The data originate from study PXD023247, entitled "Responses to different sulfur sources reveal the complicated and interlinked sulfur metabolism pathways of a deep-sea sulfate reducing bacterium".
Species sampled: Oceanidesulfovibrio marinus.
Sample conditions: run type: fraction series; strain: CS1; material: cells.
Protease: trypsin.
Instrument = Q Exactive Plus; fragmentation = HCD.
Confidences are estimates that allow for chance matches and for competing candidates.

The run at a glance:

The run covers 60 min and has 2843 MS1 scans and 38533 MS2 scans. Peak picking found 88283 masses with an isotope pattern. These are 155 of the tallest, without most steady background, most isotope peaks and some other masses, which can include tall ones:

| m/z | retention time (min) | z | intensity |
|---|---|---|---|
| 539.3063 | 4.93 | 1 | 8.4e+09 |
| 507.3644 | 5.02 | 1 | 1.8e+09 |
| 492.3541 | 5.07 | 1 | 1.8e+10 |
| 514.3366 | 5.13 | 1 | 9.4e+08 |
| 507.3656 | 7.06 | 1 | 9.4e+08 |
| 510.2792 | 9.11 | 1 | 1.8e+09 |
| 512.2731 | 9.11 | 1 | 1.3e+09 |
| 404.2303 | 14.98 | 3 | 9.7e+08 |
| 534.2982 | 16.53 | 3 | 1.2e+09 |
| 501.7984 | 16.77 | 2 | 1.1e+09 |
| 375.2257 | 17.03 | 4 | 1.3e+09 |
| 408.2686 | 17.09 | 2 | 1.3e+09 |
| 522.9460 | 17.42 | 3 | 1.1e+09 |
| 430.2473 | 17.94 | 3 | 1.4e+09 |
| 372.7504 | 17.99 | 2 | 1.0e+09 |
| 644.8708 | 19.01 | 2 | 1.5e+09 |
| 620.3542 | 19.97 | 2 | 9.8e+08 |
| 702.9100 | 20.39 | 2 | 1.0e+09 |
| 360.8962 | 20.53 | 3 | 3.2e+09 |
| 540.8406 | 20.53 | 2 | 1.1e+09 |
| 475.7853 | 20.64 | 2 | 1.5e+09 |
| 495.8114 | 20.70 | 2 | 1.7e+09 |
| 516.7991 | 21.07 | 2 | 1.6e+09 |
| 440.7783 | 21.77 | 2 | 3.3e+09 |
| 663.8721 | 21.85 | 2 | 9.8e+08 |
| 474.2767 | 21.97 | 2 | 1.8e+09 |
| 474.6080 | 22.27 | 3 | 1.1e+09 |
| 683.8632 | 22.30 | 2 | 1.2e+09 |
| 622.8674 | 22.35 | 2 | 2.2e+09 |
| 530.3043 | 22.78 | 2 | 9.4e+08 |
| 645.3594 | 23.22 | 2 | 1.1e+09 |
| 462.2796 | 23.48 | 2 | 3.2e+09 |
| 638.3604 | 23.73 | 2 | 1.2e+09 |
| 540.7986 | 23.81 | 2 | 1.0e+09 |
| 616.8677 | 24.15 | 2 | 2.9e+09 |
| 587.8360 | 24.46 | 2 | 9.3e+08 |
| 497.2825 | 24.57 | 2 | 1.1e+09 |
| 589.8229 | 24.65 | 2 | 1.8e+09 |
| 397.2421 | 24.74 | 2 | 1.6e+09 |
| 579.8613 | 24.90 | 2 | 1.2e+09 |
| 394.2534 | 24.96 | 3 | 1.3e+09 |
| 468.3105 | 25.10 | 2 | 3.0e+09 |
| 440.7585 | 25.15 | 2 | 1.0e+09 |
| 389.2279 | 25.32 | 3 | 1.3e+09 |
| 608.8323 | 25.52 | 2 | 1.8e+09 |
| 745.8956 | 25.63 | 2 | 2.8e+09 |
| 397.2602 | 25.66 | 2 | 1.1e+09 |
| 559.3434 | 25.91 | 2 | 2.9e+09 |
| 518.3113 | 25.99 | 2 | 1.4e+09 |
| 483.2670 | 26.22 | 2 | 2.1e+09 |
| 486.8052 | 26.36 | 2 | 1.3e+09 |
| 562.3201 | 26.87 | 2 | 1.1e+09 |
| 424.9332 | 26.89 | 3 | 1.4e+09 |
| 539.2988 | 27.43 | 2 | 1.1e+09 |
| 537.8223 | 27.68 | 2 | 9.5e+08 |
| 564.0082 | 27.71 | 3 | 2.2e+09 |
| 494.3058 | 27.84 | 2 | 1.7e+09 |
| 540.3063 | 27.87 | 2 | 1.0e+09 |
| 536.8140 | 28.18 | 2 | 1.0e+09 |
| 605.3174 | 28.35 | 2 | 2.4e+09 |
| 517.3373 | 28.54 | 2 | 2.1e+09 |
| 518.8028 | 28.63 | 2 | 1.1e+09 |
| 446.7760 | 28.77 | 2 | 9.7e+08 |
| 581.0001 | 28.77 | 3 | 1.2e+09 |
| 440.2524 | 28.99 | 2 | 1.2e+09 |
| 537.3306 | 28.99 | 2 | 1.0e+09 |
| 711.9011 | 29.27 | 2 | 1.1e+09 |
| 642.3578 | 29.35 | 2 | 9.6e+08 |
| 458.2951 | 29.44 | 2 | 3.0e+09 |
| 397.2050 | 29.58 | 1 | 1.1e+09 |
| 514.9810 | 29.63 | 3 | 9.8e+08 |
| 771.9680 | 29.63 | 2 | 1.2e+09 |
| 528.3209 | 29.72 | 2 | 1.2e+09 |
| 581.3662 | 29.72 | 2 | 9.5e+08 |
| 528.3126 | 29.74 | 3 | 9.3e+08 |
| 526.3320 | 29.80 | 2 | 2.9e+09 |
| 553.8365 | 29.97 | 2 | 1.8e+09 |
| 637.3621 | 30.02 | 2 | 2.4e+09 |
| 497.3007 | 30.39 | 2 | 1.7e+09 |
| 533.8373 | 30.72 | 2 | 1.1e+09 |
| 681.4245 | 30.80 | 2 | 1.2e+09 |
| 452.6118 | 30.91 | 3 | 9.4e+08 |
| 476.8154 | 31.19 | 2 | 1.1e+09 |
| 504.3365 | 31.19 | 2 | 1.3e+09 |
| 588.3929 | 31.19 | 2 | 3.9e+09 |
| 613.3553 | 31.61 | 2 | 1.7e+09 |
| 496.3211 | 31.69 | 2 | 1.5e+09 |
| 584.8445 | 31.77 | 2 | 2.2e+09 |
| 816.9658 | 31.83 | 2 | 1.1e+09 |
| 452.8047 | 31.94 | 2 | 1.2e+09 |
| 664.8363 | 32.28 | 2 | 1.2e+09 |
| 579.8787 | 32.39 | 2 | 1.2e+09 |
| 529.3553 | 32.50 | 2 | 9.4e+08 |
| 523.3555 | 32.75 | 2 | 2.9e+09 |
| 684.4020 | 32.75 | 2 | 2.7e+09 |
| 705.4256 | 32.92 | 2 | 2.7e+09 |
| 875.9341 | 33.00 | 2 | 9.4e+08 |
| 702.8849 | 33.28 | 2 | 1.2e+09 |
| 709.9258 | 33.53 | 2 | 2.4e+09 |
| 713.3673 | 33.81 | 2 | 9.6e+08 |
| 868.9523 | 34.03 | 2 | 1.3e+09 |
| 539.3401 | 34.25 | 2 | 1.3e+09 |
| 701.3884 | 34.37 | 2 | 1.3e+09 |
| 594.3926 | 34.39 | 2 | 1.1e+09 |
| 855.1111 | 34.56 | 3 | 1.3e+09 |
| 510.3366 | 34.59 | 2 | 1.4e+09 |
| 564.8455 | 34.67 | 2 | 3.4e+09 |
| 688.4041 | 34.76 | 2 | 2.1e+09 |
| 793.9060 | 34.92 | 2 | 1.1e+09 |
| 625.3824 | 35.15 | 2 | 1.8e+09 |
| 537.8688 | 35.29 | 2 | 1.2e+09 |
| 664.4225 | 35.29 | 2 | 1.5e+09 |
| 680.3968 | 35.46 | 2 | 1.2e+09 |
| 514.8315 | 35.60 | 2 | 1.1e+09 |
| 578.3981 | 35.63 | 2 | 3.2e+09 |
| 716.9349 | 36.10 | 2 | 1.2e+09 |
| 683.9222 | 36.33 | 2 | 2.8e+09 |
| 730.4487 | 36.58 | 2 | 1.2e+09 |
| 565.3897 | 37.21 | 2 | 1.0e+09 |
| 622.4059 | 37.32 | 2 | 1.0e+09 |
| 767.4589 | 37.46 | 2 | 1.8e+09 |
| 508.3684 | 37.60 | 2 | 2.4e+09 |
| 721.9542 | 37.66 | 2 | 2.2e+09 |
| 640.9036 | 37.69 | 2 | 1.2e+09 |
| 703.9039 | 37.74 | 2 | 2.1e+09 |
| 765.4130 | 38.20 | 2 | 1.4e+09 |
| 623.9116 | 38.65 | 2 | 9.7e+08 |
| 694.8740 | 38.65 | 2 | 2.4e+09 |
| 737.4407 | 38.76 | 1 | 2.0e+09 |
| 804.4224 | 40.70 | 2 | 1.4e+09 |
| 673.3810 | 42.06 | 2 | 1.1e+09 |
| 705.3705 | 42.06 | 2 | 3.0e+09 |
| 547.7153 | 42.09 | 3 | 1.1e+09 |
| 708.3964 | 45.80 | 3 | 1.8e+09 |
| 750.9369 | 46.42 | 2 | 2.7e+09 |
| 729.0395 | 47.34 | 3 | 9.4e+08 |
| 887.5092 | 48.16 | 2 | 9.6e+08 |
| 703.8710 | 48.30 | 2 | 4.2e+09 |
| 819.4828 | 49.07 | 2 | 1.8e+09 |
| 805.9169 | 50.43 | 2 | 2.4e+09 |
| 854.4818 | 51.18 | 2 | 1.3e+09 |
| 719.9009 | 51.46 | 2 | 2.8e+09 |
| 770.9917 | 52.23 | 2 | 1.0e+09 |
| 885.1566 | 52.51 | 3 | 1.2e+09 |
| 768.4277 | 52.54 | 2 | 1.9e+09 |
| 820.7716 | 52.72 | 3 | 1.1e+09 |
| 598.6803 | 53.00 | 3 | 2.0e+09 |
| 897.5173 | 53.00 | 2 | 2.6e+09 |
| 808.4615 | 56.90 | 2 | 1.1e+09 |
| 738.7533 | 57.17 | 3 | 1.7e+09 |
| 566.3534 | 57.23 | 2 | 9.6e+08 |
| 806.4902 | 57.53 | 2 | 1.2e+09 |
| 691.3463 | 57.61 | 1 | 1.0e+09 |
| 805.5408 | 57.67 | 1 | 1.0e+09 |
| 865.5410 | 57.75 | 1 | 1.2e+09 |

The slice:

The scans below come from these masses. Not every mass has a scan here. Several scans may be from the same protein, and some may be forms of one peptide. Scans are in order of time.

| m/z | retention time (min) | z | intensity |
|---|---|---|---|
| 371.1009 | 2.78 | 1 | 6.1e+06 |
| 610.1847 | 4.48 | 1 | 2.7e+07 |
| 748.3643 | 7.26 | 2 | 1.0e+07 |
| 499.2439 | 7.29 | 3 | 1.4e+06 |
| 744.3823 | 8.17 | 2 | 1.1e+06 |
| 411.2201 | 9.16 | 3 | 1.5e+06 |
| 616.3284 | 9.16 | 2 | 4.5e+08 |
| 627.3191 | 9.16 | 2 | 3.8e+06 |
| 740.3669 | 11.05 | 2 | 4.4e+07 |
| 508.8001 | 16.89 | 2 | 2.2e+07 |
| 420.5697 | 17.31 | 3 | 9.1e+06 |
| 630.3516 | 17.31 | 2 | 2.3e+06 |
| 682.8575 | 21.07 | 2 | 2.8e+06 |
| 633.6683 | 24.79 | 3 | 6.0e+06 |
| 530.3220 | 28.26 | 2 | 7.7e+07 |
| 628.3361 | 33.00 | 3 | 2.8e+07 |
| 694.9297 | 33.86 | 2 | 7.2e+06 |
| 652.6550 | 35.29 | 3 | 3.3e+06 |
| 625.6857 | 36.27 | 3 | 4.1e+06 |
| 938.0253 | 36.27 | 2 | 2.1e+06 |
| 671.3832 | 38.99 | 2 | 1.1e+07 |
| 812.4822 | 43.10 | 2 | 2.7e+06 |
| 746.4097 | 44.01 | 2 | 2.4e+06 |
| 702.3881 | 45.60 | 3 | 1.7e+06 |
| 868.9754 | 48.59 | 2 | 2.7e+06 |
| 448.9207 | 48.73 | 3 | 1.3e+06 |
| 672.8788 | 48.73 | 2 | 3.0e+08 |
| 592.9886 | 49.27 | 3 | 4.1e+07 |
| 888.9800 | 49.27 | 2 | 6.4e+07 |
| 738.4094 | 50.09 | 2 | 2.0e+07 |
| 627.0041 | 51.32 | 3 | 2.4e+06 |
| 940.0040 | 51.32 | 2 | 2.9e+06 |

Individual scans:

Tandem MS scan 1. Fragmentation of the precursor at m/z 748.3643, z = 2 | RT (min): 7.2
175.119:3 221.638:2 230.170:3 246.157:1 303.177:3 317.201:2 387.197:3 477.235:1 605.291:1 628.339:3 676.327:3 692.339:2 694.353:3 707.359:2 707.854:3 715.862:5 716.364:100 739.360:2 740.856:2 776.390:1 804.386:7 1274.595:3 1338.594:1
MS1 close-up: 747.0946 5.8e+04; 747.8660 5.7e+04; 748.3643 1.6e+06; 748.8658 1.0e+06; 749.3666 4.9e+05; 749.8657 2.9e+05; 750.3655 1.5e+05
Proposed sequence: (+229.16)-SC(+57.02)QAQPTTM(+15.99)AR, fairly high
Labelled peaks: 175.119 is y1, 230.170 is intact tag, 246.157 is y2, 317.201 is b1, 477.235 is b2, 605.291 is b3, 628.339 is y6-CH4SO, 676.327 is b4, 692.339 is y6, 716.364 is p-CH4SO²⁺, 739.360 is p-H2O²⁺, 776.390 is a5, 804.386 is b5

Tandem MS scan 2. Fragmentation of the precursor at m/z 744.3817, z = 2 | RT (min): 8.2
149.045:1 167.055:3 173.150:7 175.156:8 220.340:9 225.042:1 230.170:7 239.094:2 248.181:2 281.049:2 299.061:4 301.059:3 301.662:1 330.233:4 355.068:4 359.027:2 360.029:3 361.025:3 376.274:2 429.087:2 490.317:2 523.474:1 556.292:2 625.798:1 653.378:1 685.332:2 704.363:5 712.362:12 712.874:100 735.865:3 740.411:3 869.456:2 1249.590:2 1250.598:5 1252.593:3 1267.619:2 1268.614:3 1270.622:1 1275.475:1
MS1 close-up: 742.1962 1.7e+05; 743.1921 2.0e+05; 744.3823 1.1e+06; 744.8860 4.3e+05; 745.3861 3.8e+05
Proposed sequence: not identified

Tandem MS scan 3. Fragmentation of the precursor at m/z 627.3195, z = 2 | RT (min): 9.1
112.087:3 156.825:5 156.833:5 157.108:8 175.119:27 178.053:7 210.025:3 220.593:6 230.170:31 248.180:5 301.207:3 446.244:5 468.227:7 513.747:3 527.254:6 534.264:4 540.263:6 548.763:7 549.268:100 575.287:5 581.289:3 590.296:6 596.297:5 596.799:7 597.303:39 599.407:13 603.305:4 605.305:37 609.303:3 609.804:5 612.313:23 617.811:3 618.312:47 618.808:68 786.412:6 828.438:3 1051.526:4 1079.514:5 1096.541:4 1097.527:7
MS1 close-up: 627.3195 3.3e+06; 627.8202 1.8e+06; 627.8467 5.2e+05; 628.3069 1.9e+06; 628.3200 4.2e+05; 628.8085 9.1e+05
Proposed sequence: unassigned

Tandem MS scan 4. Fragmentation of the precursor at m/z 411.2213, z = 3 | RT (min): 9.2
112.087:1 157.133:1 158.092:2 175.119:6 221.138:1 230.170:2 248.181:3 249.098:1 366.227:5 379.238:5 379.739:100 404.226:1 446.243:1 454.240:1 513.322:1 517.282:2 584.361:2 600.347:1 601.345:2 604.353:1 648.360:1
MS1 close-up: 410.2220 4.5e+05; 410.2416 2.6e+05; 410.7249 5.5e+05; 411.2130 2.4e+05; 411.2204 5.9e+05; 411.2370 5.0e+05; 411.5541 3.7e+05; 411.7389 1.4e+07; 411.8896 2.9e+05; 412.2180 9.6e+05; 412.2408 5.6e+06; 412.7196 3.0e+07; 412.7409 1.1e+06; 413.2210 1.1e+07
Proposed sequence: (+229.16)-SEAPSPTSAR, fairly high
Labelled peaks: 112.087 is R-NH3 immonium, 158.092 is y1-NH3, 175.119 is y1, 230.170 is intact tag, 446.243 is b2, 517.282 is b3

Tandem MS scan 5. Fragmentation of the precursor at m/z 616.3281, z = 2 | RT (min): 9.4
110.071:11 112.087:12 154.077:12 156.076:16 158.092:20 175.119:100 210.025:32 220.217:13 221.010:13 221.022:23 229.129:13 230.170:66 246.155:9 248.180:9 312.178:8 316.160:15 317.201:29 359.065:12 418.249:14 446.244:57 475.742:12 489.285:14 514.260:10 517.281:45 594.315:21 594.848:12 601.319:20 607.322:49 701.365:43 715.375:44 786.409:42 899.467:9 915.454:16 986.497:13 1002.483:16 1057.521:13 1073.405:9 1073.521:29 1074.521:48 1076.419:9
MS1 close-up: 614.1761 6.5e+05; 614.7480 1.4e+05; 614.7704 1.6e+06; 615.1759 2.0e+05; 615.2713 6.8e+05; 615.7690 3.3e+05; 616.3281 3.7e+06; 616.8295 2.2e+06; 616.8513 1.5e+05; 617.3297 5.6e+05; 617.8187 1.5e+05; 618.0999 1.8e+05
Same neutral mass as scan 4, at another charge and at about the same time. Recurring here: scan 4's b2, b3 and y1.
Proposed sequence: (+229.16)-SEAPSPTSAR, high
Labelled peaks: 112.087 is R-NH3 immonium, 158.092 is y1-NH3, 175.119 is y1, 229.129 is y2-NH3, 230.170 is intact tag, 246.155 is y2, 316.160 is y3-NH3, 317.201 is b1, 418.249 is a2, 446.244 is b2, 489.285 is a3, 514.260 is y5-NH3, 517.281 is b3, 607.322 is p-H2O²⁺, 701.365 is b5, 715.375 is y7, 786.409 is y8, 899.467 is b7, 915.454 is y9, 986.497 is b8

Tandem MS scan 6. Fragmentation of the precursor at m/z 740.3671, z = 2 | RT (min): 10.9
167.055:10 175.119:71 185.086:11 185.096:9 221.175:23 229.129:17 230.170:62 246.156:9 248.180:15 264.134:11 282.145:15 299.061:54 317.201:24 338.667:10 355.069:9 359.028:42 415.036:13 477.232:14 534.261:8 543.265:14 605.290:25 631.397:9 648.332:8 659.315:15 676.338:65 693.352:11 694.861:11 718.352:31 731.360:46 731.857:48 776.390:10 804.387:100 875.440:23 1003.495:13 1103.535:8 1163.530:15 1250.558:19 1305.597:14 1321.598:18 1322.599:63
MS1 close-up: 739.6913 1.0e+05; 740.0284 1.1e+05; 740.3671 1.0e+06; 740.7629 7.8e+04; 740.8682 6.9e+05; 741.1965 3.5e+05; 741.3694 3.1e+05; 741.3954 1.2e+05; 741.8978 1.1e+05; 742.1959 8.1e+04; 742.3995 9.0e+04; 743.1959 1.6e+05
Relative to scan 1, the neutral mass is about 15.99 Da lighter. Recurring here: scan 1's b1, b2, b3, b5, y1 and y2.
Proposed sequence: (+229.16)-SC(+57.02)QAQPTTMAR, high
Labelled peaks: 175.119 is y1, 229.129 is y2-NH3, 230.170 is intact tag, 246.156 is y2, 317.201 is b1, 477.232 is b2, 605.290 is b3, 731.360 is p-H2O²⁺, 731.857 is p-NH3²⁺, 776.390 is a5, 804.387 is b5, 875.440 is y8, 1003.495 is y9, 1103.535 is b8, 1163.530 is y10

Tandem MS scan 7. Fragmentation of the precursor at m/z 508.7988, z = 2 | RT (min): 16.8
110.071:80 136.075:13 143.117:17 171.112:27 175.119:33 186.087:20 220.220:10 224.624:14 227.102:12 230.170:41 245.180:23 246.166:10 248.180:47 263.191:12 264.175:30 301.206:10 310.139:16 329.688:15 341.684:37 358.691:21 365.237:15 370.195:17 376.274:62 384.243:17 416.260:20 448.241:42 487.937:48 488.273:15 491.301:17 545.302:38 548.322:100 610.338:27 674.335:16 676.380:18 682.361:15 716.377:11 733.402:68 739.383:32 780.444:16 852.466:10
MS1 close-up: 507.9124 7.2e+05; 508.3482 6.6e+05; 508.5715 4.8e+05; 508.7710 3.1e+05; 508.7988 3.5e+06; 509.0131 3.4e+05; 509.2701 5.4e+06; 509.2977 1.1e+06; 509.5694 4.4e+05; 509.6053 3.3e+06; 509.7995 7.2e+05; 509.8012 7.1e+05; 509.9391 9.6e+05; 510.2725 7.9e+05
Proposed sequence: LGIGQGDK(+229.16), fairly high
Labelled peaks: 143.117 is a2, 171.112 is b2, 230.170 is intact tag, 329.688 is y4-H2O²⁺, 358.691 is y5-NH3²⁺, 376.274 is y1, 491.301 is y2, 548.322 is y3, 676.380 is y4, 716.377 is y5-NH3, 733.402 is y5

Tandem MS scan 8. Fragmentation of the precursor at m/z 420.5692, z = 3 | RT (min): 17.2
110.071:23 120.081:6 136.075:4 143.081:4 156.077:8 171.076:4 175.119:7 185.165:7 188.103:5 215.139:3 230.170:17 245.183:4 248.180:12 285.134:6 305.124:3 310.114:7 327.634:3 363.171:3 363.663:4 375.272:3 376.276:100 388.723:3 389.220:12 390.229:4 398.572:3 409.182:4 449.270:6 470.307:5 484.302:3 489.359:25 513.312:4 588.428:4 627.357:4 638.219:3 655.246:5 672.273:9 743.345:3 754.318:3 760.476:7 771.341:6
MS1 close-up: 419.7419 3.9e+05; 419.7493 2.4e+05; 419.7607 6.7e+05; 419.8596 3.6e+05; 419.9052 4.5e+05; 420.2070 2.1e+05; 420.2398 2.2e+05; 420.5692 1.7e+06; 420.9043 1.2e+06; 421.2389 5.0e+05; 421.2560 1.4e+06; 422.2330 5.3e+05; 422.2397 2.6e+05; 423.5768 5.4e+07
Proposed sequence: NTFHGDVIK(+229.16), high
Labelled peaks: 110.071 is H immonium, 120.081 is F immonium, 188.103 is a2, 230.170 is intact tag, 245.183 is y2²⁺, 285.134 is internal FH, 310.114 is internal HGD, 327.634 is b6-H2O²⁺, 376.276 is y1, 409.182 is internal HGDV, 449.270 is y6²⁺, 489.359 is y2, 588.428 is y3, 655.246 is b6-NH3, 672.273 is b6, 743.345 is a7, 754.318 is b7-NH3, 760.476 is y5, 771.341 is b7

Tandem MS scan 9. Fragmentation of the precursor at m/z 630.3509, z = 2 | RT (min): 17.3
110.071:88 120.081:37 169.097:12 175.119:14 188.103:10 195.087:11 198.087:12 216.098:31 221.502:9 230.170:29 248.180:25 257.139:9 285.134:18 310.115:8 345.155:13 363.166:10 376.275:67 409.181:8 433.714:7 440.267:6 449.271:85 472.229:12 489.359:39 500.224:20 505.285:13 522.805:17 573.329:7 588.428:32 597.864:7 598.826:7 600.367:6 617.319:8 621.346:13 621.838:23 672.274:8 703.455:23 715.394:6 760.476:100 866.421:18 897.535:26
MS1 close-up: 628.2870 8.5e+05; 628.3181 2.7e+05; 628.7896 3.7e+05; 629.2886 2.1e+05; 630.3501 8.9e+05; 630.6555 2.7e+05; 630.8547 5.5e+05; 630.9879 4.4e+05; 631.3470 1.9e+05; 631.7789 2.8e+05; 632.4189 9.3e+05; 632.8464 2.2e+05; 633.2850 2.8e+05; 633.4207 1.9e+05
The same neutral mass as scan 8, at another charge and at about the same time. Shared peaks include scan 8's b6, y1, y2, y3, y5 and y6²⁺.
Proposed sequence: NTFHGDVIK(+229.16), high
Labelled peaks: 110.071 is H immonium, 120.081 is F immonium, 188.103 is a2, 195.087 is internal HG, 198.087 is b2-H2O, 216.098 is b2, 230.170 is intact tag, 257.139 is internal FH-CO, 285.134 is internal FH, 310.115 is internal HGD, 345.155 is b3-H2O, 363.166 is b3, 376.275 is y1, 409.181 is internal HGDV, 433.714 is b8-H2O²⁺, 440.267 is y6-H2O²⁺, 449.271 is y6²⁺, 472.229 is a4, 489.359 is y2, 500.224 is b4, 522.805 is y7²⁺, 573.329 is y8²⁺, 588.428 is y3, 621.346 is p-H2O²⁺, 621.838 is p-NH3²⁺, 672.274 is b6, 703.455 is y4, 760.476 is y5, 866.421 is b8-H2O, 897.535 is y6

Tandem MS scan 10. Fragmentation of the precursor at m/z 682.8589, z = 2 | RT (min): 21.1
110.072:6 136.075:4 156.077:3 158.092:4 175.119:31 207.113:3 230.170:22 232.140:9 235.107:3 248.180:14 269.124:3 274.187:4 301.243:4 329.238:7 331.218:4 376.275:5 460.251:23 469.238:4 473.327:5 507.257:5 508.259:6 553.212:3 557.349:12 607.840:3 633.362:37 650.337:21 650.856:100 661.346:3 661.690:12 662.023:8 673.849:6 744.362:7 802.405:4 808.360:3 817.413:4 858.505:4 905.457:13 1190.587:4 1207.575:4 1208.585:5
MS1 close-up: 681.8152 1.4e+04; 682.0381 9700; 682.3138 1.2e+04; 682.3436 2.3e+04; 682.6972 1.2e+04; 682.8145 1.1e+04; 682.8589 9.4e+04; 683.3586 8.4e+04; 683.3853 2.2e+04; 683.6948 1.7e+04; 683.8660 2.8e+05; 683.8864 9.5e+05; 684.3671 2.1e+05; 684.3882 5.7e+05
Proposed sequence: (+229.16)-VLDGGVSM(+15.99)EGR, fairly high
Labelled peaks: 158.092 is y1-NH3, 175.119 is y1, 230.170 is intact tag, 232.140 is y2, 301.243 is a1, 329.238 is b1, 557.349 is b3, 650.856 is p-CH4SO²⁺, 673.849 is p-H2O²⁺, 744.362 is y8-CH4SO, 808.360 is y8, 1190.587 is b10

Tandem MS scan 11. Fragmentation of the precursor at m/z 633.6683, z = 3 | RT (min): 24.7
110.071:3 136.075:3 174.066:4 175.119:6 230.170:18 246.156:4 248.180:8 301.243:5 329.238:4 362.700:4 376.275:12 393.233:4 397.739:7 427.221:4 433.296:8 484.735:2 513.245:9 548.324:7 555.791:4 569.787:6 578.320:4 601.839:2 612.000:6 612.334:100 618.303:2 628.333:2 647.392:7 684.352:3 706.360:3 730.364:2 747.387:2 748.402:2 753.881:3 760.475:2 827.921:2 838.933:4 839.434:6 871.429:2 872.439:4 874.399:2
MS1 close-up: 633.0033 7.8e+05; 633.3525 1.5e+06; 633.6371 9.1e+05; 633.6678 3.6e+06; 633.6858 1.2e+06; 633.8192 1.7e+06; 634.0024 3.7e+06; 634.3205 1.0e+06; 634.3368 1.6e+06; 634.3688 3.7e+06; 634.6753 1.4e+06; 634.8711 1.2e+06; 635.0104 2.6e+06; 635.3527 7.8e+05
Proposed sequence: (+229.16)-VVSM(+15.99)PC(+57.02)ADRFDK(+229.16), fairly high
Labelled peaks: 230.170 is intact tag, 246.156 is y2²⁺, 301.243 is a1, 329.238 is b1, 376.275 is y1, 397.739 is y4²⁺, 612.334 is p-CH4SO³⁺

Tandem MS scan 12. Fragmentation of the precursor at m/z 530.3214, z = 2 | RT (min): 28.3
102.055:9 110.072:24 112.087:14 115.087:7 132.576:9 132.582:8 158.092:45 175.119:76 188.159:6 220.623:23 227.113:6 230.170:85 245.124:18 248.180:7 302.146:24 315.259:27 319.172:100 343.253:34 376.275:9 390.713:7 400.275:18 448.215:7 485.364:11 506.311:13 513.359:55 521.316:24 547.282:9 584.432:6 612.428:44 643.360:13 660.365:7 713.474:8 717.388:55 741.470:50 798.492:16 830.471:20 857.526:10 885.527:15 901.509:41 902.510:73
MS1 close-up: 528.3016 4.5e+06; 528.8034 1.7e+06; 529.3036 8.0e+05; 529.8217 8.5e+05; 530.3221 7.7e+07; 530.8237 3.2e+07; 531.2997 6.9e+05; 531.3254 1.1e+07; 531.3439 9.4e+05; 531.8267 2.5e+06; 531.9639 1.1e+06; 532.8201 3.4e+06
Proposed sequence: (+229.16)-LGLVEGSR, high
Labelled peaks: 102.055 is E immonium, 112.087 is R-NH3 immonium, 158.092 is y1-NH3, 175.119 is y1, 230.170 is intact tag, 245.124 is y2-NH3, 302.146 is y3-NH3, 315.259 is a1, 319.172 is y3, 343.253 is b1, 400.275 is b2, 448.215 is y4, 485.364 is a3, 513.359 is b3, 521.316 is p-H2O²⁺, 547.282 is y5, 584.432 is a4, 612.428 is b4, 660.365 is y6, 713.474 is a5, 717.388 is y7, 741.470 is b5, 798.492 is b6, 857.526 is a7, 885.527 is b7

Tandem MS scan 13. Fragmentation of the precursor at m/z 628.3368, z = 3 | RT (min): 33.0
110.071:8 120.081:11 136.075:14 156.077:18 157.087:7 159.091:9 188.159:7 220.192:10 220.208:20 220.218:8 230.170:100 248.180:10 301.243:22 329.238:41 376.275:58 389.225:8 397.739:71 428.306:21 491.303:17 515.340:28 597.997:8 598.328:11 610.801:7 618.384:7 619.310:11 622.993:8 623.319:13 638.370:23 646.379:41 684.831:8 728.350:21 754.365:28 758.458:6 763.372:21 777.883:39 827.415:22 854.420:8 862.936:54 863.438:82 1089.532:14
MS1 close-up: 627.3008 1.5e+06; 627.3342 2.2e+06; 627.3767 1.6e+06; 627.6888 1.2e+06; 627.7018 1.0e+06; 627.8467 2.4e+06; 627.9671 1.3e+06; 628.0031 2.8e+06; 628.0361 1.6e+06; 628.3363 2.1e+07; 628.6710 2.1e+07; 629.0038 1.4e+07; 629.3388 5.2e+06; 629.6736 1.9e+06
Compared with scan 11, the neutral mass is about 15.99 Da lighter. The peaks in common include scan 11's b1, y1 and y4²⁺.
Proposed sequence: (+229.16)-VVSMPC(+57.02)ADRFDK(+229.16), high
Labelled peaks: 120.081 is F immonium, 230.170 is intact tag, 301.243 is a1, 329.238 is b1, 376.275 is y1, 389.225 is y4-NH3²⁺, 397.739 is y4²⁺, 428.306 is b2, 491.303 is y2, 515.340 is b3, 610.801 is y8-NH3²⁺, 618.384 is a4, 619.310 is y8²⁺, 623.319 is b9²⁺, 638.370 is y3, 646.379 is b4, 684.831 is y9²⁺, 728.350 is y10²⁺, 754.365 is b11²⁺, 777.883 is y11²⁺, 1089.532 is b8

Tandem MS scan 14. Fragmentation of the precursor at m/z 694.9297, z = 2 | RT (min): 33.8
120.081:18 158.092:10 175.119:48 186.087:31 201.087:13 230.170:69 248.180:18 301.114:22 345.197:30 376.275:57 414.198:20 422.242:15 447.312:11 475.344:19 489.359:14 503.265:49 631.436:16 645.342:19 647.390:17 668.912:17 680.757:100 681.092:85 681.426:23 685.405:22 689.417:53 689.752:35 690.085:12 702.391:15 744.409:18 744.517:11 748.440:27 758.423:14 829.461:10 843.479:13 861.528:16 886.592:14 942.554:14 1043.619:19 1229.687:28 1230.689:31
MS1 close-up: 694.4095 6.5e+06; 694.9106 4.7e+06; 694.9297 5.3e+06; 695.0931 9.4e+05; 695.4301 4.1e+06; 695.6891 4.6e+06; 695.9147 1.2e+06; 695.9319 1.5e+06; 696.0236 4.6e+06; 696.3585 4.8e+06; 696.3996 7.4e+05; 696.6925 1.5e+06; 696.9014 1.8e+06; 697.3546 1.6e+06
Proposed sequence: (+229.16)-SADAAIAAIK(+229.16), high
Labelled peaks: 230.170 is intact tag, 376.275 is y1, 489.359 is y2, 503.265 is b3, 631.436 is y4, 645.342 is b5, 744.517 is y5, 758.423 is b6, 829.461 is b7, 886.592 is y7

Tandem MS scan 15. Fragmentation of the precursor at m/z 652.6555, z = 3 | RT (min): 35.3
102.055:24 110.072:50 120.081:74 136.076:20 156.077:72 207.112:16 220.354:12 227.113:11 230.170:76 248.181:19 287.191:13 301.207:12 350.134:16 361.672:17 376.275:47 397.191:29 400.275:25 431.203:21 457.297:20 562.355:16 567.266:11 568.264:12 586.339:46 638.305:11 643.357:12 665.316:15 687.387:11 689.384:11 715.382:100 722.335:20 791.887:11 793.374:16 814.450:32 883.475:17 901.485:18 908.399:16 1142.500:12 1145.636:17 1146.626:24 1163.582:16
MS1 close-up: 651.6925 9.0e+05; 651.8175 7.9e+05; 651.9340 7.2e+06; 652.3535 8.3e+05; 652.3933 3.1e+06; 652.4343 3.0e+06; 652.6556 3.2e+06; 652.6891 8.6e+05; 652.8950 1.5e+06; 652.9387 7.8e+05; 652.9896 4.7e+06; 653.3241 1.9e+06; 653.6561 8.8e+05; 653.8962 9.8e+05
Proposed sequence: (+229.16)-GLGEEVSFDAGPHGFAH, high
Labelled peaks: 102.055 is E immonium, 110.072 is H immonium, 120.081 is F immonium, 156.077 is y1, 227.113 is y2, 230.170 is intact tag, 287.191 is b1, 350.134 is internal SFD, 361.672 is y7²⁺, 397.191 is y8²⁺, 400.275 is b2, 431.203 is y4, 457.297 is b3, 568.264 is y5, 586.339 is b4, 665.316 is y6, 687.387 is a5, 715.382 is b5, 722.335 is y7, 791.887 is b14²⁺, 793.374 is y8, 814.450 is b6, 883.475 is b7-H2O, 901.485 is b7, 908.399 is y9, 1142.500 is y11, 1163.582 is b9

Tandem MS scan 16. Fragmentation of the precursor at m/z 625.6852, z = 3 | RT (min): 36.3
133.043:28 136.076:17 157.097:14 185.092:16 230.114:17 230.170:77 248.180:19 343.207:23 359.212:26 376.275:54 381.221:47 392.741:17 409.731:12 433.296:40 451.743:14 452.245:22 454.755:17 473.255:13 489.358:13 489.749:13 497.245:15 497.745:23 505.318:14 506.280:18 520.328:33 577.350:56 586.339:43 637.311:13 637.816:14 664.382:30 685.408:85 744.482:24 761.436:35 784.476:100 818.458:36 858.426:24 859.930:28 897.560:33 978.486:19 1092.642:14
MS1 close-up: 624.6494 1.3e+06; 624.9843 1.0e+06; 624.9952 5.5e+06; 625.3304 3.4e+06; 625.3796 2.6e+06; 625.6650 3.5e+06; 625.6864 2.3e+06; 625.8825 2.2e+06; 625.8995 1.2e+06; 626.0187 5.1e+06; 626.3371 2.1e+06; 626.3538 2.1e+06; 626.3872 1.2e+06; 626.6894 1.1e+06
Proposed sequence: (+229.16)-DQLVVIC(+57.02)GPSGSGK(+229.16), high
Labelled peaks: 133.043 is C(cam) immonium, 157.097 is internal PS-CO, 185.092 is internal PS, 230.170 is intact tag, 376.275 is y1, 381.221 is y6²⁺, 409.731 is y7²⁺, 433.296 is y2, 473.255 is b2, 489.749 is y8²⁺, 520.328 is y3, 577.350 is y4, 586.339 is b3, 664.382 is y5, 685.408 is b4, 761.436 is y6, 784.476 is b5, 818.458 is y7, 897.560 is b6, 978.486 is y8

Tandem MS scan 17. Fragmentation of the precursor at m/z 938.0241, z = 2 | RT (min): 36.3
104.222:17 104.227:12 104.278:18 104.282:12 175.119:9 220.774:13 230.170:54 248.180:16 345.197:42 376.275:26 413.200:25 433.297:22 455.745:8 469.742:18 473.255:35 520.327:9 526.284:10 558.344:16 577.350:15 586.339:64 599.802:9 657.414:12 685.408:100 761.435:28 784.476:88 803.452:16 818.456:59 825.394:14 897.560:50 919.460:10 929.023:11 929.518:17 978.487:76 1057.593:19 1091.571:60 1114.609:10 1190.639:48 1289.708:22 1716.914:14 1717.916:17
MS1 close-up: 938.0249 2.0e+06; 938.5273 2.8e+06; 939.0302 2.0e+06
The same neutral mass as scan 16, in a different charge state and at about the same time. Recurring here: scan 16's b6, y1, y2, y3, y4, y6, y7 and y8.
Proposed sequence: (+229.16)-DQLVVIC(+57.02)GPSGSGK(+229.16), high
Labelled peaks: 230.170 is intact tag, 345.197 is b1, 376.275 is y1, 433.297 is y2, 473.255 is b2, 520.327 is y3, 558.344 is a3, 577.350 is y4, 586.339 is b3, 657.414 is a4, 685.408 is b4, 761.435 is y6, 784.476 is b5, 818.456 is y7, 897.560 is b6, 929.023 is p-H2O²⁺, 929.518 is p-NH3²⁺, 978.487 is y8, 1057.593 is b7, 1091.571 is y9, 1114.609 is b8, 1190.639 is y10, 1289.708 is y11

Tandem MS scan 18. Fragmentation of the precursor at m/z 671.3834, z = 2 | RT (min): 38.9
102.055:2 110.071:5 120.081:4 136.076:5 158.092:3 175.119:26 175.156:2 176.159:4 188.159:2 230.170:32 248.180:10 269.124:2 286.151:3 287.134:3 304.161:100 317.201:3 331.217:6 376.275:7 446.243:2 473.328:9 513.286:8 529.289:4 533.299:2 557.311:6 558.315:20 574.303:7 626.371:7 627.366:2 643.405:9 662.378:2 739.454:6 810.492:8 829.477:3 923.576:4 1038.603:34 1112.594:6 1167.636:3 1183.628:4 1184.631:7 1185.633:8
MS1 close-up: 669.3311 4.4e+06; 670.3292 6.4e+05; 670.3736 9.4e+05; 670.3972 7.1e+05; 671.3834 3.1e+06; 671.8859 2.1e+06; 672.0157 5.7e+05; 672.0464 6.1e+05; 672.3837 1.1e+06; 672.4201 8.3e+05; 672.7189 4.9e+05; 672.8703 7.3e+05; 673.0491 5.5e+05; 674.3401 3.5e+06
Proposed sequence: (+229.16)-PGEILALDER, high
Labelled peaks: 102.055 is E immonium, 158.092 is y1-NH3, 175.119 is y1, 230.170 is intact tag, 286.151 is y2-H2O, 287.134 is y2-NH3, 304.161 is y2, 513.286 is b3, 626.371 is b4, 662.378 is p-H2O²⁺, 739.454 is b5, 810.492 is b6, 829.477 is y7, 923.576 is b7, 1038.603 is b8, 1167.636 is b9

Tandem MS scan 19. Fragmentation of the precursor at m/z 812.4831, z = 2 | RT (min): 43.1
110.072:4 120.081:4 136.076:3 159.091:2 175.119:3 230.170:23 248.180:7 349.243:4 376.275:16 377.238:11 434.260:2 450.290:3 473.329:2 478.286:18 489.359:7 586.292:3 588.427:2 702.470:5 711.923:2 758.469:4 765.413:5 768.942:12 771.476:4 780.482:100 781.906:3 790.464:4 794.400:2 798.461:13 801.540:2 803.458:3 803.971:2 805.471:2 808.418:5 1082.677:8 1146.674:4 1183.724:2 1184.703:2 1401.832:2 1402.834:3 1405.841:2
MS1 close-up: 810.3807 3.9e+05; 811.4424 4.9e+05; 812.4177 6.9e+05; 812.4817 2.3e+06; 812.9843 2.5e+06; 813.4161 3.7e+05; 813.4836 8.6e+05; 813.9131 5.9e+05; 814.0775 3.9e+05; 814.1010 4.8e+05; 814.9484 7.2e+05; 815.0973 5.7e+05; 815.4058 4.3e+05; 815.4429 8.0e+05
Proposed sequence: (+229.16)-FTPM(+15.99)TVNVLK(+229.16), high
Labelled peaks: 120.081 is F immonium, 230.170 is intact tag, 349.243 is a1, 376.275 is y1, 377.238 is b1, 450.290 is a2, 478.286 is b2, 489.359 is y2, 588.427 is y3, 702.470 is y4, 780.482 is p-CH4SO²⁺, 801.540 is y5, 803.971 is p-NH3²⁺, 1082.677 is y8-CH4SO, 1146.674 is y8, 1183.724 is y9-CH4SO

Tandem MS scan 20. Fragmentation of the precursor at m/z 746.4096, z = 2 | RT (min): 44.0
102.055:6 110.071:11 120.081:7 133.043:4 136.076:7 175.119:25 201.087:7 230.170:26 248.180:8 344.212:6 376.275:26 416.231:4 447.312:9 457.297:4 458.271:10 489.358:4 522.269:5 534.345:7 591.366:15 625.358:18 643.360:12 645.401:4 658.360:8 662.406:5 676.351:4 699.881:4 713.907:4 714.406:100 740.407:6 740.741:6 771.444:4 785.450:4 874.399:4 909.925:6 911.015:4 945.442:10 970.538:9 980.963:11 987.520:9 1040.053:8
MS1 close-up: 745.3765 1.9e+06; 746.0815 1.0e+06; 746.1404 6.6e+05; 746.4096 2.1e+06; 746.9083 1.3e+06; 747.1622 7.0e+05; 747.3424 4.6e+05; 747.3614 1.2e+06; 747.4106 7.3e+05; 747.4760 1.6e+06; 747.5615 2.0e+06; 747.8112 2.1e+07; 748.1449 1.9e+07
Proposed sequence: (+229.16)-NIADVLDM(+15.99)TVR, high
Labelled peaks: 175.119 is y1, 230.170 is intact tag, 344.212 is b1, 457.297 is b2, 458.271 is y4-CH4SO, 522.269 is y4, 643.360 is b4, 714.406 is p-CH4SO²⁺, 785.450 is y7-CH4SO, 970.538 is b7

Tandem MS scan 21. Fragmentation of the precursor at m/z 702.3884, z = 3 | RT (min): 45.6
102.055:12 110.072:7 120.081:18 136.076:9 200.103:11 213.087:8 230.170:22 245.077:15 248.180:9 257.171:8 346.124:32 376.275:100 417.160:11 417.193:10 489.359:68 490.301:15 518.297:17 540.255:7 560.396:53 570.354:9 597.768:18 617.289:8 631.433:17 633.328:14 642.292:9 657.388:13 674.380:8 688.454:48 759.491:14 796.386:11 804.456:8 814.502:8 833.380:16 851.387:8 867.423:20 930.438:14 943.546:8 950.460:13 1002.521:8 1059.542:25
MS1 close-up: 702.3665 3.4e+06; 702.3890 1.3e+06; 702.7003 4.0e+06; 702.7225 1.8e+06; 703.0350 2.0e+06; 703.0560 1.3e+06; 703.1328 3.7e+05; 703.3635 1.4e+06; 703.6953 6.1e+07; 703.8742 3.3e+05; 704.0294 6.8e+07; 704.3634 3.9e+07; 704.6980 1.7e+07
Proposed sequence: (+229.16)-ALTWLETQEFSGHK(+229.16), high
Labelled peaks: 102.055 is E immonium, 110.072 is H immonium, 120.081 is F immonium, 230.170 is intact tag, 257.171 is y2²⁺, 376.275 is y1, 570.354 is y3, 657.388 is y4, 804.456 is y5, 814.502 is b5, 943.546 is b6

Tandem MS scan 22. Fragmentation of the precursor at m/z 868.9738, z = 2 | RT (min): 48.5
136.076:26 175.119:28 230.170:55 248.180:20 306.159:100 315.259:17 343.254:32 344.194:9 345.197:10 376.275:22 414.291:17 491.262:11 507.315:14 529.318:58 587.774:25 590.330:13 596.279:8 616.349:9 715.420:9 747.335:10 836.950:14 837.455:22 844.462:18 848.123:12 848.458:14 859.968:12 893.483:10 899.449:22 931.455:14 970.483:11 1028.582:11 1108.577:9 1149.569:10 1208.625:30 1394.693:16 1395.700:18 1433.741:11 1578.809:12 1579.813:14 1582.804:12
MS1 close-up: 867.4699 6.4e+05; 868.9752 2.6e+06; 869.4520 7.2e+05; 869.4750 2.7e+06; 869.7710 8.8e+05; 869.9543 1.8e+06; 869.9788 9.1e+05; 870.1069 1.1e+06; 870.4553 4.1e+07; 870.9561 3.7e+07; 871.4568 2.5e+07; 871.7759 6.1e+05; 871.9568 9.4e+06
Proposed sequence: (+229.16)-LADSVELALSYGGGR, high
Labelled peaks: 136.076 is Y immonium, 175.119 is y1, 230.170 is intact tag, 315.259 is a1, 343.254 is b1, 414.291 is b2, 529.318 is b3, 596.279 is y6, 616.349 is b4, 715.420 is b5, 844.462 is b6, 859.968 is p-H2O²⁺, 893.483 is y9, 1028.582 is b8, 1208.625 is y12, 1394.693 is y14, 1395.700 is y14 13C

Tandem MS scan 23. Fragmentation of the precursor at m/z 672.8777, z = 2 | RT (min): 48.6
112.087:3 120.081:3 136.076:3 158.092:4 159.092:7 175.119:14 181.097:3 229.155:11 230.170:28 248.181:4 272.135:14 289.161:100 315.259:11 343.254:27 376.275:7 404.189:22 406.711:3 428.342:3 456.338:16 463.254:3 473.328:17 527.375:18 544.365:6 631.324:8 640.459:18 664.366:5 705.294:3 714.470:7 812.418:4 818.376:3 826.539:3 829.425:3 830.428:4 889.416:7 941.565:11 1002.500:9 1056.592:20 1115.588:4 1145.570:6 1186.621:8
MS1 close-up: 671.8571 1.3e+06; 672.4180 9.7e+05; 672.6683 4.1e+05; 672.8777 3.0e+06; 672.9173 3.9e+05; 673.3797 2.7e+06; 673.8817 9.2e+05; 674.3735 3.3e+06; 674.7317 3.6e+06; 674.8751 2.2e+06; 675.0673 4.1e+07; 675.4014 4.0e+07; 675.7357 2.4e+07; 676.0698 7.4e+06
Proposed sequence: (+229.16)-LIALWDDNR, high
Labelled peaks: 112.087 is R-NH3 immonium, 158.092 is y1-NH3, 159.092 is W immonium, 175.119 is y1, 230.170 is intact tag, 272.135 is y2-NH3, 289.161 is y2, 315.259 is a1, 343.254 is b1, 404.189 is y3, 428.342 is a2, 456.338 is b2, 527.375 is b3, 640.459 is b4, 664.366 is p-NH3²⁺, 705.294 is y5, 818.376 is y6, 826.539 is b5, 889.416 is y7, 941.565 is b6, 1002.500 is y8, 1056.592 is b7

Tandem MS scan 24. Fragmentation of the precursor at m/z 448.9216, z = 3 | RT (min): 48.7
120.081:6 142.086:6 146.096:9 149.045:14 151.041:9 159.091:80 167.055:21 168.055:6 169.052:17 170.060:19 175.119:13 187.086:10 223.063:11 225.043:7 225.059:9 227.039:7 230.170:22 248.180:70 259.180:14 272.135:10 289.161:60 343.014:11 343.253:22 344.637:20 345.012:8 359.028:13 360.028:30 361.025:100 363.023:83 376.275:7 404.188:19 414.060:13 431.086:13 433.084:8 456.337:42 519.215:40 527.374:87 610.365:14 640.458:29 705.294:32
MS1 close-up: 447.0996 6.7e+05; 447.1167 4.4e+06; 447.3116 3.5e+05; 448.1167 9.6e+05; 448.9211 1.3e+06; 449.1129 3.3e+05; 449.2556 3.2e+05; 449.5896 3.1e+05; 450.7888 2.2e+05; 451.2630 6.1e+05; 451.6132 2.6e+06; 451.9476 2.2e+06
Same neutral mass as scan 23, in a different charge state and at about the same time. The peaks in common include that scan's b1, b2, b3, b4, y1, y2, y3 and y5.
Proposed sequence: (+229.16)-LIALWDDNR, high
Labelled peaks: 159.091 is W immonium, 175.119 is y1, 230.170 is intact tag, 272.135 is y2-NH3, 289.161 is y2, 343.253 is b1, 344.637 is y5-NH3²⁺, 404.188 is y3, 456.337 is b2, 519.215 is y4, 527.374 is b3, 640.458 is b4, 705.294 is y5

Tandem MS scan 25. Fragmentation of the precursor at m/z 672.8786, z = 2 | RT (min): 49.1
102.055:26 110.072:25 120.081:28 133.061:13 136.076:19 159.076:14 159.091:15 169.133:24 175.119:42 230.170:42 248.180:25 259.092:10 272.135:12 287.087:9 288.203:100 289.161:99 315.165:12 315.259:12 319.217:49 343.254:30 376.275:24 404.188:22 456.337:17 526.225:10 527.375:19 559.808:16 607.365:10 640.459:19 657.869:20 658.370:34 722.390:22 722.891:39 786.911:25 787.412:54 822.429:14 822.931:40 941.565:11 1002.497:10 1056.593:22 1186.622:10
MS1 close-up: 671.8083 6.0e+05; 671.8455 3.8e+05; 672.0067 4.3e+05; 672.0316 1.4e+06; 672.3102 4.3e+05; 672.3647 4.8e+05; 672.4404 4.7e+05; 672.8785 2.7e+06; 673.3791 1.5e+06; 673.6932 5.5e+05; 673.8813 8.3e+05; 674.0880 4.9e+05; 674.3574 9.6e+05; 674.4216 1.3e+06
Same neutral mass as scan 24, in a different charge state and at about the same time. Shared peaks include that scan's b1, b2, b3, b4, y1, y2 and y3.
Proposed sequence: (+229.16)-LIALWDDNR, high
Labelled peaks: 159.091 is W immonium, 175.119 is y1, 230.170 is intact tag, 272.135 is y2-NH3, 289.161 is y2, 315.259 is a1, 343.254 is b1, 404.188 is y3, 456.337 is b2, 527.375 is b3, 640.459 is b4, 941.565 is b6, 1002.497 is y8, 1056.593 is b7

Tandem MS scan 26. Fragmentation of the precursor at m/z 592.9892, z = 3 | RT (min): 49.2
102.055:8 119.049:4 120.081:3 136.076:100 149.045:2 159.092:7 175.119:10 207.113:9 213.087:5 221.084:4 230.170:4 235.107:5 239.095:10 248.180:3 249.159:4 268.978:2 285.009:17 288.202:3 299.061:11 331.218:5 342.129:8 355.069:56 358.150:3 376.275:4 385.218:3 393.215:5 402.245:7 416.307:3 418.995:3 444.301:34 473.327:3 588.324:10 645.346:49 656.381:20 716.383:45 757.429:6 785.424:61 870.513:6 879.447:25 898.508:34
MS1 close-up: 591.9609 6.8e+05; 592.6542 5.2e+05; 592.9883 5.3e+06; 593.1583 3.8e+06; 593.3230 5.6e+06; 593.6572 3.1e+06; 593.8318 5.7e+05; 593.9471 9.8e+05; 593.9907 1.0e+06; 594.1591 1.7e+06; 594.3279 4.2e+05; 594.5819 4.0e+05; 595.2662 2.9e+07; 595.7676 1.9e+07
Proposed sequence: (+229.16)-TIPDELYAGWNLR, high
Labelled peaks: 102.055 is E immonium, 136.076 is Y immonium, 159.092 is W immonium, 175.119 is y1, 207.113 is internal YA-CO, 213.087 is internal PD, 230.170 is intact tag, 235.107 is internal YA, 288.202 is y2, 331.218 is b1, 342.129 is internal PDE, 358.150 is internal GWN, 385.218 is y3-NH3, 402.245 is y3, 416.307 is a2, 444.301 is b2, 588.324 is y4, 645.346 is y5, 656.381 is b4, 716.383 is y6, 757.429 is a5, 785.424 is b5, 870.513 is a6, 879.447 is y7, 898.508 is b6

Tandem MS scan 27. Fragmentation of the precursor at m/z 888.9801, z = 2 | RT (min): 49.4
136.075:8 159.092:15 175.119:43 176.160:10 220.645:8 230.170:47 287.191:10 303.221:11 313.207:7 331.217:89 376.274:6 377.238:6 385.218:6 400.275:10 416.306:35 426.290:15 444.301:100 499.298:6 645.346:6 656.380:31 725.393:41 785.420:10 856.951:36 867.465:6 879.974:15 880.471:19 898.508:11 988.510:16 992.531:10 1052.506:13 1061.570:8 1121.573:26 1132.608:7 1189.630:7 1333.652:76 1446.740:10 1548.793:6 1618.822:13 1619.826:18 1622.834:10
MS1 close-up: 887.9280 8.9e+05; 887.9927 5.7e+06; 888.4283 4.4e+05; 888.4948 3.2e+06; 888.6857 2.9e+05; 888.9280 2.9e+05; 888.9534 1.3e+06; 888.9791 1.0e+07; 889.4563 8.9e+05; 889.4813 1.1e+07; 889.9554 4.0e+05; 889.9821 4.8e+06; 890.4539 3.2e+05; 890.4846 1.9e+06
The same neutral mass as scan 26, in a different charge state and at about the same time. Recurring here: scan 26's b1, b2, b4, b5, b6, y1 and y5.
Proposed sequence: (+229.16)-TIPDELYAGWNLR, high
Labelled peaks: 136.075 is Y immonium, 159.092 is W immonium, 175.119 is y1, 230.170 is intact tag, 303.221 is a1, 331.217 is b1, 385.218 is y3-NH3, 416.306 is a2, 426.290 is b2-H2O, 444.301 is b2, 645.346 is y5, 656.380 is b4, 785.420 is b5, 879.974 is p-H2O²⁺, 880.471 is p-NH3²⁺, 898.508 is b6, 992.531 is y8, 1061.570 is b7, 1121.573 is y9, 1132.608 is b8, 1189.630 is b9, 1333.652 is y11, 1446.740 is y12

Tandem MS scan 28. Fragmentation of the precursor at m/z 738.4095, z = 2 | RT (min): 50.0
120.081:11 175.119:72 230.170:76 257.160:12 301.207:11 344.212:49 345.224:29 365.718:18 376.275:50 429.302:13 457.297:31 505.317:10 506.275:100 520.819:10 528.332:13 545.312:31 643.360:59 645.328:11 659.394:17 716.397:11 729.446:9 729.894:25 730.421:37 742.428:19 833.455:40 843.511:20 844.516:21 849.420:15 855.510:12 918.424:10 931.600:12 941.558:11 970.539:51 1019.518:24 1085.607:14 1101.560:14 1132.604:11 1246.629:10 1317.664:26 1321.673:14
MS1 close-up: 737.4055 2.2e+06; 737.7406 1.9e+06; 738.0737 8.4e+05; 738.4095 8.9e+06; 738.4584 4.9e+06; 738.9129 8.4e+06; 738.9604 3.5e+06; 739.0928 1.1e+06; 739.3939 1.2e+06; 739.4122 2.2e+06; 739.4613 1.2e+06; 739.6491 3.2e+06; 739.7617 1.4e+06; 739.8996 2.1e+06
Relative to scan 20, the neutral mass is about 16.00 Da lighter. Recurring here: that scan's b1, b2, b4, b7 and y1. Moved by the same mass: scan 20's y4 to 506.275.
Proposed sequence: (+229.16)-NIADVLDMTVR, high
Labelled peaks: 175.119 is y1, 230.170 is intact tag, 257.160 is y2-NH3, 344.212 is b1, 429.302 is a2, 457.297 is b2, 506.275 is y4, 528.332 is b3, 643.360 is b4, 729.894 is p-NH3²⁺, 742.428 is b5, 833.455 is y7, 855.510 is b6, 970.539 is b7, 1019.518 is y9, 1132.604 is y10

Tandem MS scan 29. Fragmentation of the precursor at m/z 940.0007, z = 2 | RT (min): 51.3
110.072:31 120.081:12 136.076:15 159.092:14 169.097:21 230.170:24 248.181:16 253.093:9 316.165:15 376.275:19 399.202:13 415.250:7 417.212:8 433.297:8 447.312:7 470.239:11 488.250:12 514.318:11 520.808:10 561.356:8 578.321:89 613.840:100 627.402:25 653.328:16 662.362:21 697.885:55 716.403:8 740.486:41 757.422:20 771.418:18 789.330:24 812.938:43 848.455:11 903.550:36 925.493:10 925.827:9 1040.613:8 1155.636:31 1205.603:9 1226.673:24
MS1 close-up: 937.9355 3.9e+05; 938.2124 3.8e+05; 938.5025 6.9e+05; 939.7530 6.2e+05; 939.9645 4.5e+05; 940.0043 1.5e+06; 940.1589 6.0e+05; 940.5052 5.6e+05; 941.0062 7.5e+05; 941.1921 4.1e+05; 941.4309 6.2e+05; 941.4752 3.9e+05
Proposed sequence: (+229.16)-GQVLLYHDAPAFTAF, high
Labelled peaks: 110.072 is H immonium, 120.081 is F immonium, 136.076 is Y immonium, 169.097 is internal AP, 230.170 is intact tag, 253.093 is internal HD, 316.165 is internal PAF, 415.250 is b2, 417.212 is internal PAFT, 488.250 is internal PAFTA, 514.318 is b3, 520.808 is b7²⁺, 578.321 is b8²⁺, 613.840 is b9²⁺, 627.402 is b4, 653.328 is y6, 662.362 is b10²⁺, 697.885 is b11²⁺, 740.486 is b5, 771.418 is b12²⁺, 812.938 is b13-H2O²⁺, 848.455 is b14-H2O²⁺, 903.550 is b6, 1040.613 is b7, 1155.636 is b8, 1226.673 is b9

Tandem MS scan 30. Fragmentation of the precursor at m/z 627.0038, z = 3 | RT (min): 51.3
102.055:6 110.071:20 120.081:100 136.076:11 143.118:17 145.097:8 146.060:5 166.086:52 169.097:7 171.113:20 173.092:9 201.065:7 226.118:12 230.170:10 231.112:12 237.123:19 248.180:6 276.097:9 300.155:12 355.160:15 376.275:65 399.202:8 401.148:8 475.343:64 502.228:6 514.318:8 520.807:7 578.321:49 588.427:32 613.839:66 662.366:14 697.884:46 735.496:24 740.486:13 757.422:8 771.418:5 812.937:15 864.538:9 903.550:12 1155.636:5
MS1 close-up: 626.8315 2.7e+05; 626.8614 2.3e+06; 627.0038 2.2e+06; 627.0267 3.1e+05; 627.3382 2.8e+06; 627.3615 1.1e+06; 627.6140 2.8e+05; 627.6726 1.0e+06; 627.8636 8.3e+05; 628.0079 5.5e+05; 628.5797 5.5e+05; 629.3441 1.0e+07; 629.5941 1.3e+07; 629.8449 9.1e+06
Same neutral mass as scan 29, at another charge and at about the same time. Shared peaks include that scan's b6, b7²⁺, b8, b8²⁺, b9²⁺, b10²⁺, b11²⁺ and b12²⁺.
Proposed sequence: (+229.16)-GQVLLYHDAPAFTAF, high
Labelled peaks: 110.071 is H immonium, 120.081 is F immonium, 136.076 is Y immonium, 145.097 is internal TA-CO, 166.086 is y1, 169.097 is internal AP, 173.092 is internal TA, 230.170 is intact tag, 237.123 is y2, 355.160 is internal DAPA, 514.318 is b3, 520.807 is b7²⁺, 578.321 is b8²⁺, 613.839 is b9²⁺, 662.366 is b10²⁺, 697.884 is b11²⁺, 740.486 is b5, 771.418 is b12²⁺, 812.937 is b13-H2O²⁺, 903.550 is b6, 1155.636 is b8

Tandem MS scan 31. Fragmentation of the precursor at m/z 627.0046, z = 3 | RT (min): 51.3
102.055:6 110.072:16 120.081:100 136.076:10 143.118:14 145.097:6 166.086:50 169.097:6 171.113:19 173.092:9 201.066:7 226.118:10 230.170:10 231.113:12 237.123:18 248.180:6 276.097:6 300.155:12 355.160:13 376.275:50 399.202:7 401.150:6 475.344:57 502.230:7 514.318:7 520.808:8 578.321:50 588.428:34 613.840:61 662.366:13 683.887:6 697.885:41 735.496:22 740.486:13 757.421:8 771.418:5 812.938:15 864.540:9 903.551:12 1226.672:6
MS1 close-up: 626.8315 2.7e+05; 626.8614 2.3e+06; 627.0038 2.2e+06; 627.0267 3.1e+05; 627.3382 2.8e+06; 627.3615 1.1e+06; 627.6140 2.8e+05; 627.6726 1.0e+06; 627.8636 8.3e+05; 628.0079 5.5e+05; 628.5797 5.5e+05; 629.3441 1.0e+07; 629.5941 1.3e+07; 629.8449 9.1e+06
Same precursor as scan 30 and at about the same time. Shared peaks include that scan's b7²⁺, b8²⁺, b9²⁺, b10²⁺, b11²⁺, b12²⁺, y1 and y2.
Proposed sequence: (+229.16)-GQVLLYHDAPAFTAF, high
Labelled peaks: 110.072 is H immonium, 120.081 is F immonium, 136.076 is Y immonium, 145.097 is internal TA-CO, 166.086 is y1, 169.097 is internal AP, 173.092 is internal TA, 230.170 is intact tag, 237.123 is y2, 355.160 is internal DAPA, 514.318 is b3, 520.808 is b7²⁺, 578.321 is b8²⁺, 613.840 is b9²⁺, 662.366 is b10²⁺, 697.885 is b11²⁺, 740.486 is b5, 771.418 is b12²⁺, 812.938 is b13-H2O²⁺, 903.551 is b6, 1226.672 is b9

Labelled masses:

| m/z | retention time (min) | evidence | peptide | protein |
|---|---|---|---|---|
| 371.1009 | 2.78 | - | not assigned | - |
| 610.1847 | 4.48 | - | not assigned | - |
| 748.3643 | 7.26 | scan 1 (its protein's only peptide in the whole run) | (+229.16)-SC(+57.02)QAQPTTM(+15.99)AR | CSN3 of Bos taurus, a contaminant (rests on one peptide) |
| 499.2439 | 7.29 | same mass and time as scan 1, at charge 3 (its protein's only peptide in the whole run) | (+229.16)-SC(+57.02)QAQPTTM(+15.99)AR | CSN3 of Bos taurus, a contaminant (rests on one peptide) |
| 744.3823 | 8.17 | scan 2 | not assigned | - |
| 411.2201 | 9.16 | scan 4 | (+229.16)-SEAPSPTSAR | Molybdenum-pterin-binding protein (A0A6P1ZGM8) |
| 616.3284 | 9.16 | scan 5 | (+229.16)-SEAPSPTSAR | Molybdenum-pterin-binding protein (A0A6P1ZGM8) |
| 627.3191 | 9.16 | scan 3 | not assigned | - |
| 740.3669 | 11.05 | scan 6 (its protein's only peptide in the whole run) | (+229.16)-SC(+57.02)QAQPTTMAR | CSN3 of Bos taurus, a contaminant (rests on one peptide) |
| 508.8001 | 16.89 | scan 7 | LGIGQGDK(+229.16) | Molybdenum-pterin-binding protein (A0A6P1ZGM8) |
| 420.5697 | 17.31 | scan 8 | NTFHGDVIK(+229.16) | Molybdenum-pterin-binding protein (A0A6P1ZGM8) |
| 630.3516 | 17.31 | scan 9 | NTFHGDVIK(+229.16) | Molybdenum-pterin-binding protein (A0A6P1ZGM8) |
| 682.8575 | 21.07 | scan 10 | (+229.16)-VLDGGVSM(+15.99)EGR | SpoIID/LytB domain-containing protein (A0ABX6NCS7) |
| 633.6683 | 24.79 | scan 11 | (+229.16)-VVSM(+15.99)PC(+57.02)ADRFDK(+229.16) | tkt |
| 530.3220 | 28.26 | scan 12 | (+229.16)-LGLVEGSR | Molybdenum-pterin-binding protein (A0A6P1ZGM8) |
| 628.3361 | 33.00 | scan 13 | (+229.16)-VVSMPC(+57.02)ADRFDK(+229.16) | tkt |
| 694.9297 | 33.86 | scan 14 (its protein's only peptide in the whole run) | (+229.16)-SADAAIAAIK(+229.16) | Molybdopterin synthase catalytic subunit (A0A6P1ZF45) (rests on one peptide) |
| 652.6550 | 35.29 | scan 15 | (+229.16)-GLGEEVSFDAGPHGFAH | SpoIID/LytB domain-containing protein (A0ABX6NCS7) |
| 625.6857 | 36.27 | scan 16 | (+229.16)-DQLVVIC(+57.02)GPSGSGK(+229.16) | uvrA |
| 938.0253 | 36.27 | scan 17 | (+229.16)-DQLVVIC(+57.02)GPSGSGK(+229.16) | uvrA |
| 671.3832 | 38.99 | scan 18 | (+229.16)-PGEILALDER | Molybdenum-pterin-binding protein (A0A6P1ZGM8) |
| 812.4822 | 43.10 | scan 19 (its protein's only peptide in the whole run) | (+229.16)-FTPM(+15.99)TVNVLK(+229.16) | 4Fe-4S ferredoxin (A0ABX6NA03) (rests on one peptide) |
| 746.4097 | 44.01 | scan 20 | (+229.16)-NIADVLDM(+15.99)TVR | uvrA |
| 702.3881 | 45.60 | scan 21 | (+229.16)-ALTWLETQEFSGHK(+229.16) | uvrA |
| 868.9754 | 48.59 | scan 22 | (+229.16)-LADSVELALSYGGGR | uvrA |
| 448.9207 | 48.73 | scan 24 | (+229.16)-LIALWDDNR | tkt |
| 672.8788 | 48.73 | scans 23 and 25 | (+229.16)-LIALWDDNR | tkt |
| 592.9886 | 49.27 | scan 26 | (+229.16)-TIPDELYAGWNLR | tkt |
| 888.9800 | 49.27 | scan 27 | (+229.16)-TIPDELYAGWNLR | tkt |
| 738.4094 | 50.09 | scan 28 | (+229.16)-NIADVLDMTVR | uvrA |
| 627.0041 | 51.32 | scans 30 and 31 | (+229.16)-GQVLLYHDAPAFTAF | SpoIID/LytB domain-containing protein (A0ABX6NCS7) |
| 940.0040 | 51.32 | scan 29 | (+229.16)-GQVLLYHDAPAFTAF | SpoIID/LytB domain-containing protein (A0ABX6NCS7) |

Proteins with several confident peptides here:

- Scans 4, 5, 7, 8, 9, 12 and 18: 5 peptides of Molybdenum-pterin-binding protein (DQK91_11315, A0A6P1ZGM8). These scans cover residues 102-111, 255-263, 295-302, 317-326 and 367-374 of its 387 residues.
- Scans 10, 15, 29, 30 and 31: 3 peptides of SpoIID/LytB domain-containing protein (E8L03_00835, A0ABX6NCS7). These scans cover residues 224-251 and 353-367 of its 531 residues.
- Scans 11, 13, 23, 24, 25, 26 and 27: 3 peptides of Transketolase (tkt, A0ABX6NI42). These scans cover residues 181-189, 288-300 and 585-596 of its 670 residues.
- Scans 16, 17, 20, 21, 22 and 28: 4 peptides of UvrABC system protein A (uvrA, A0ABX6NF69). These scans cover residues 26-39, 219-233, 421-434 and 766-776 of its 927 residues.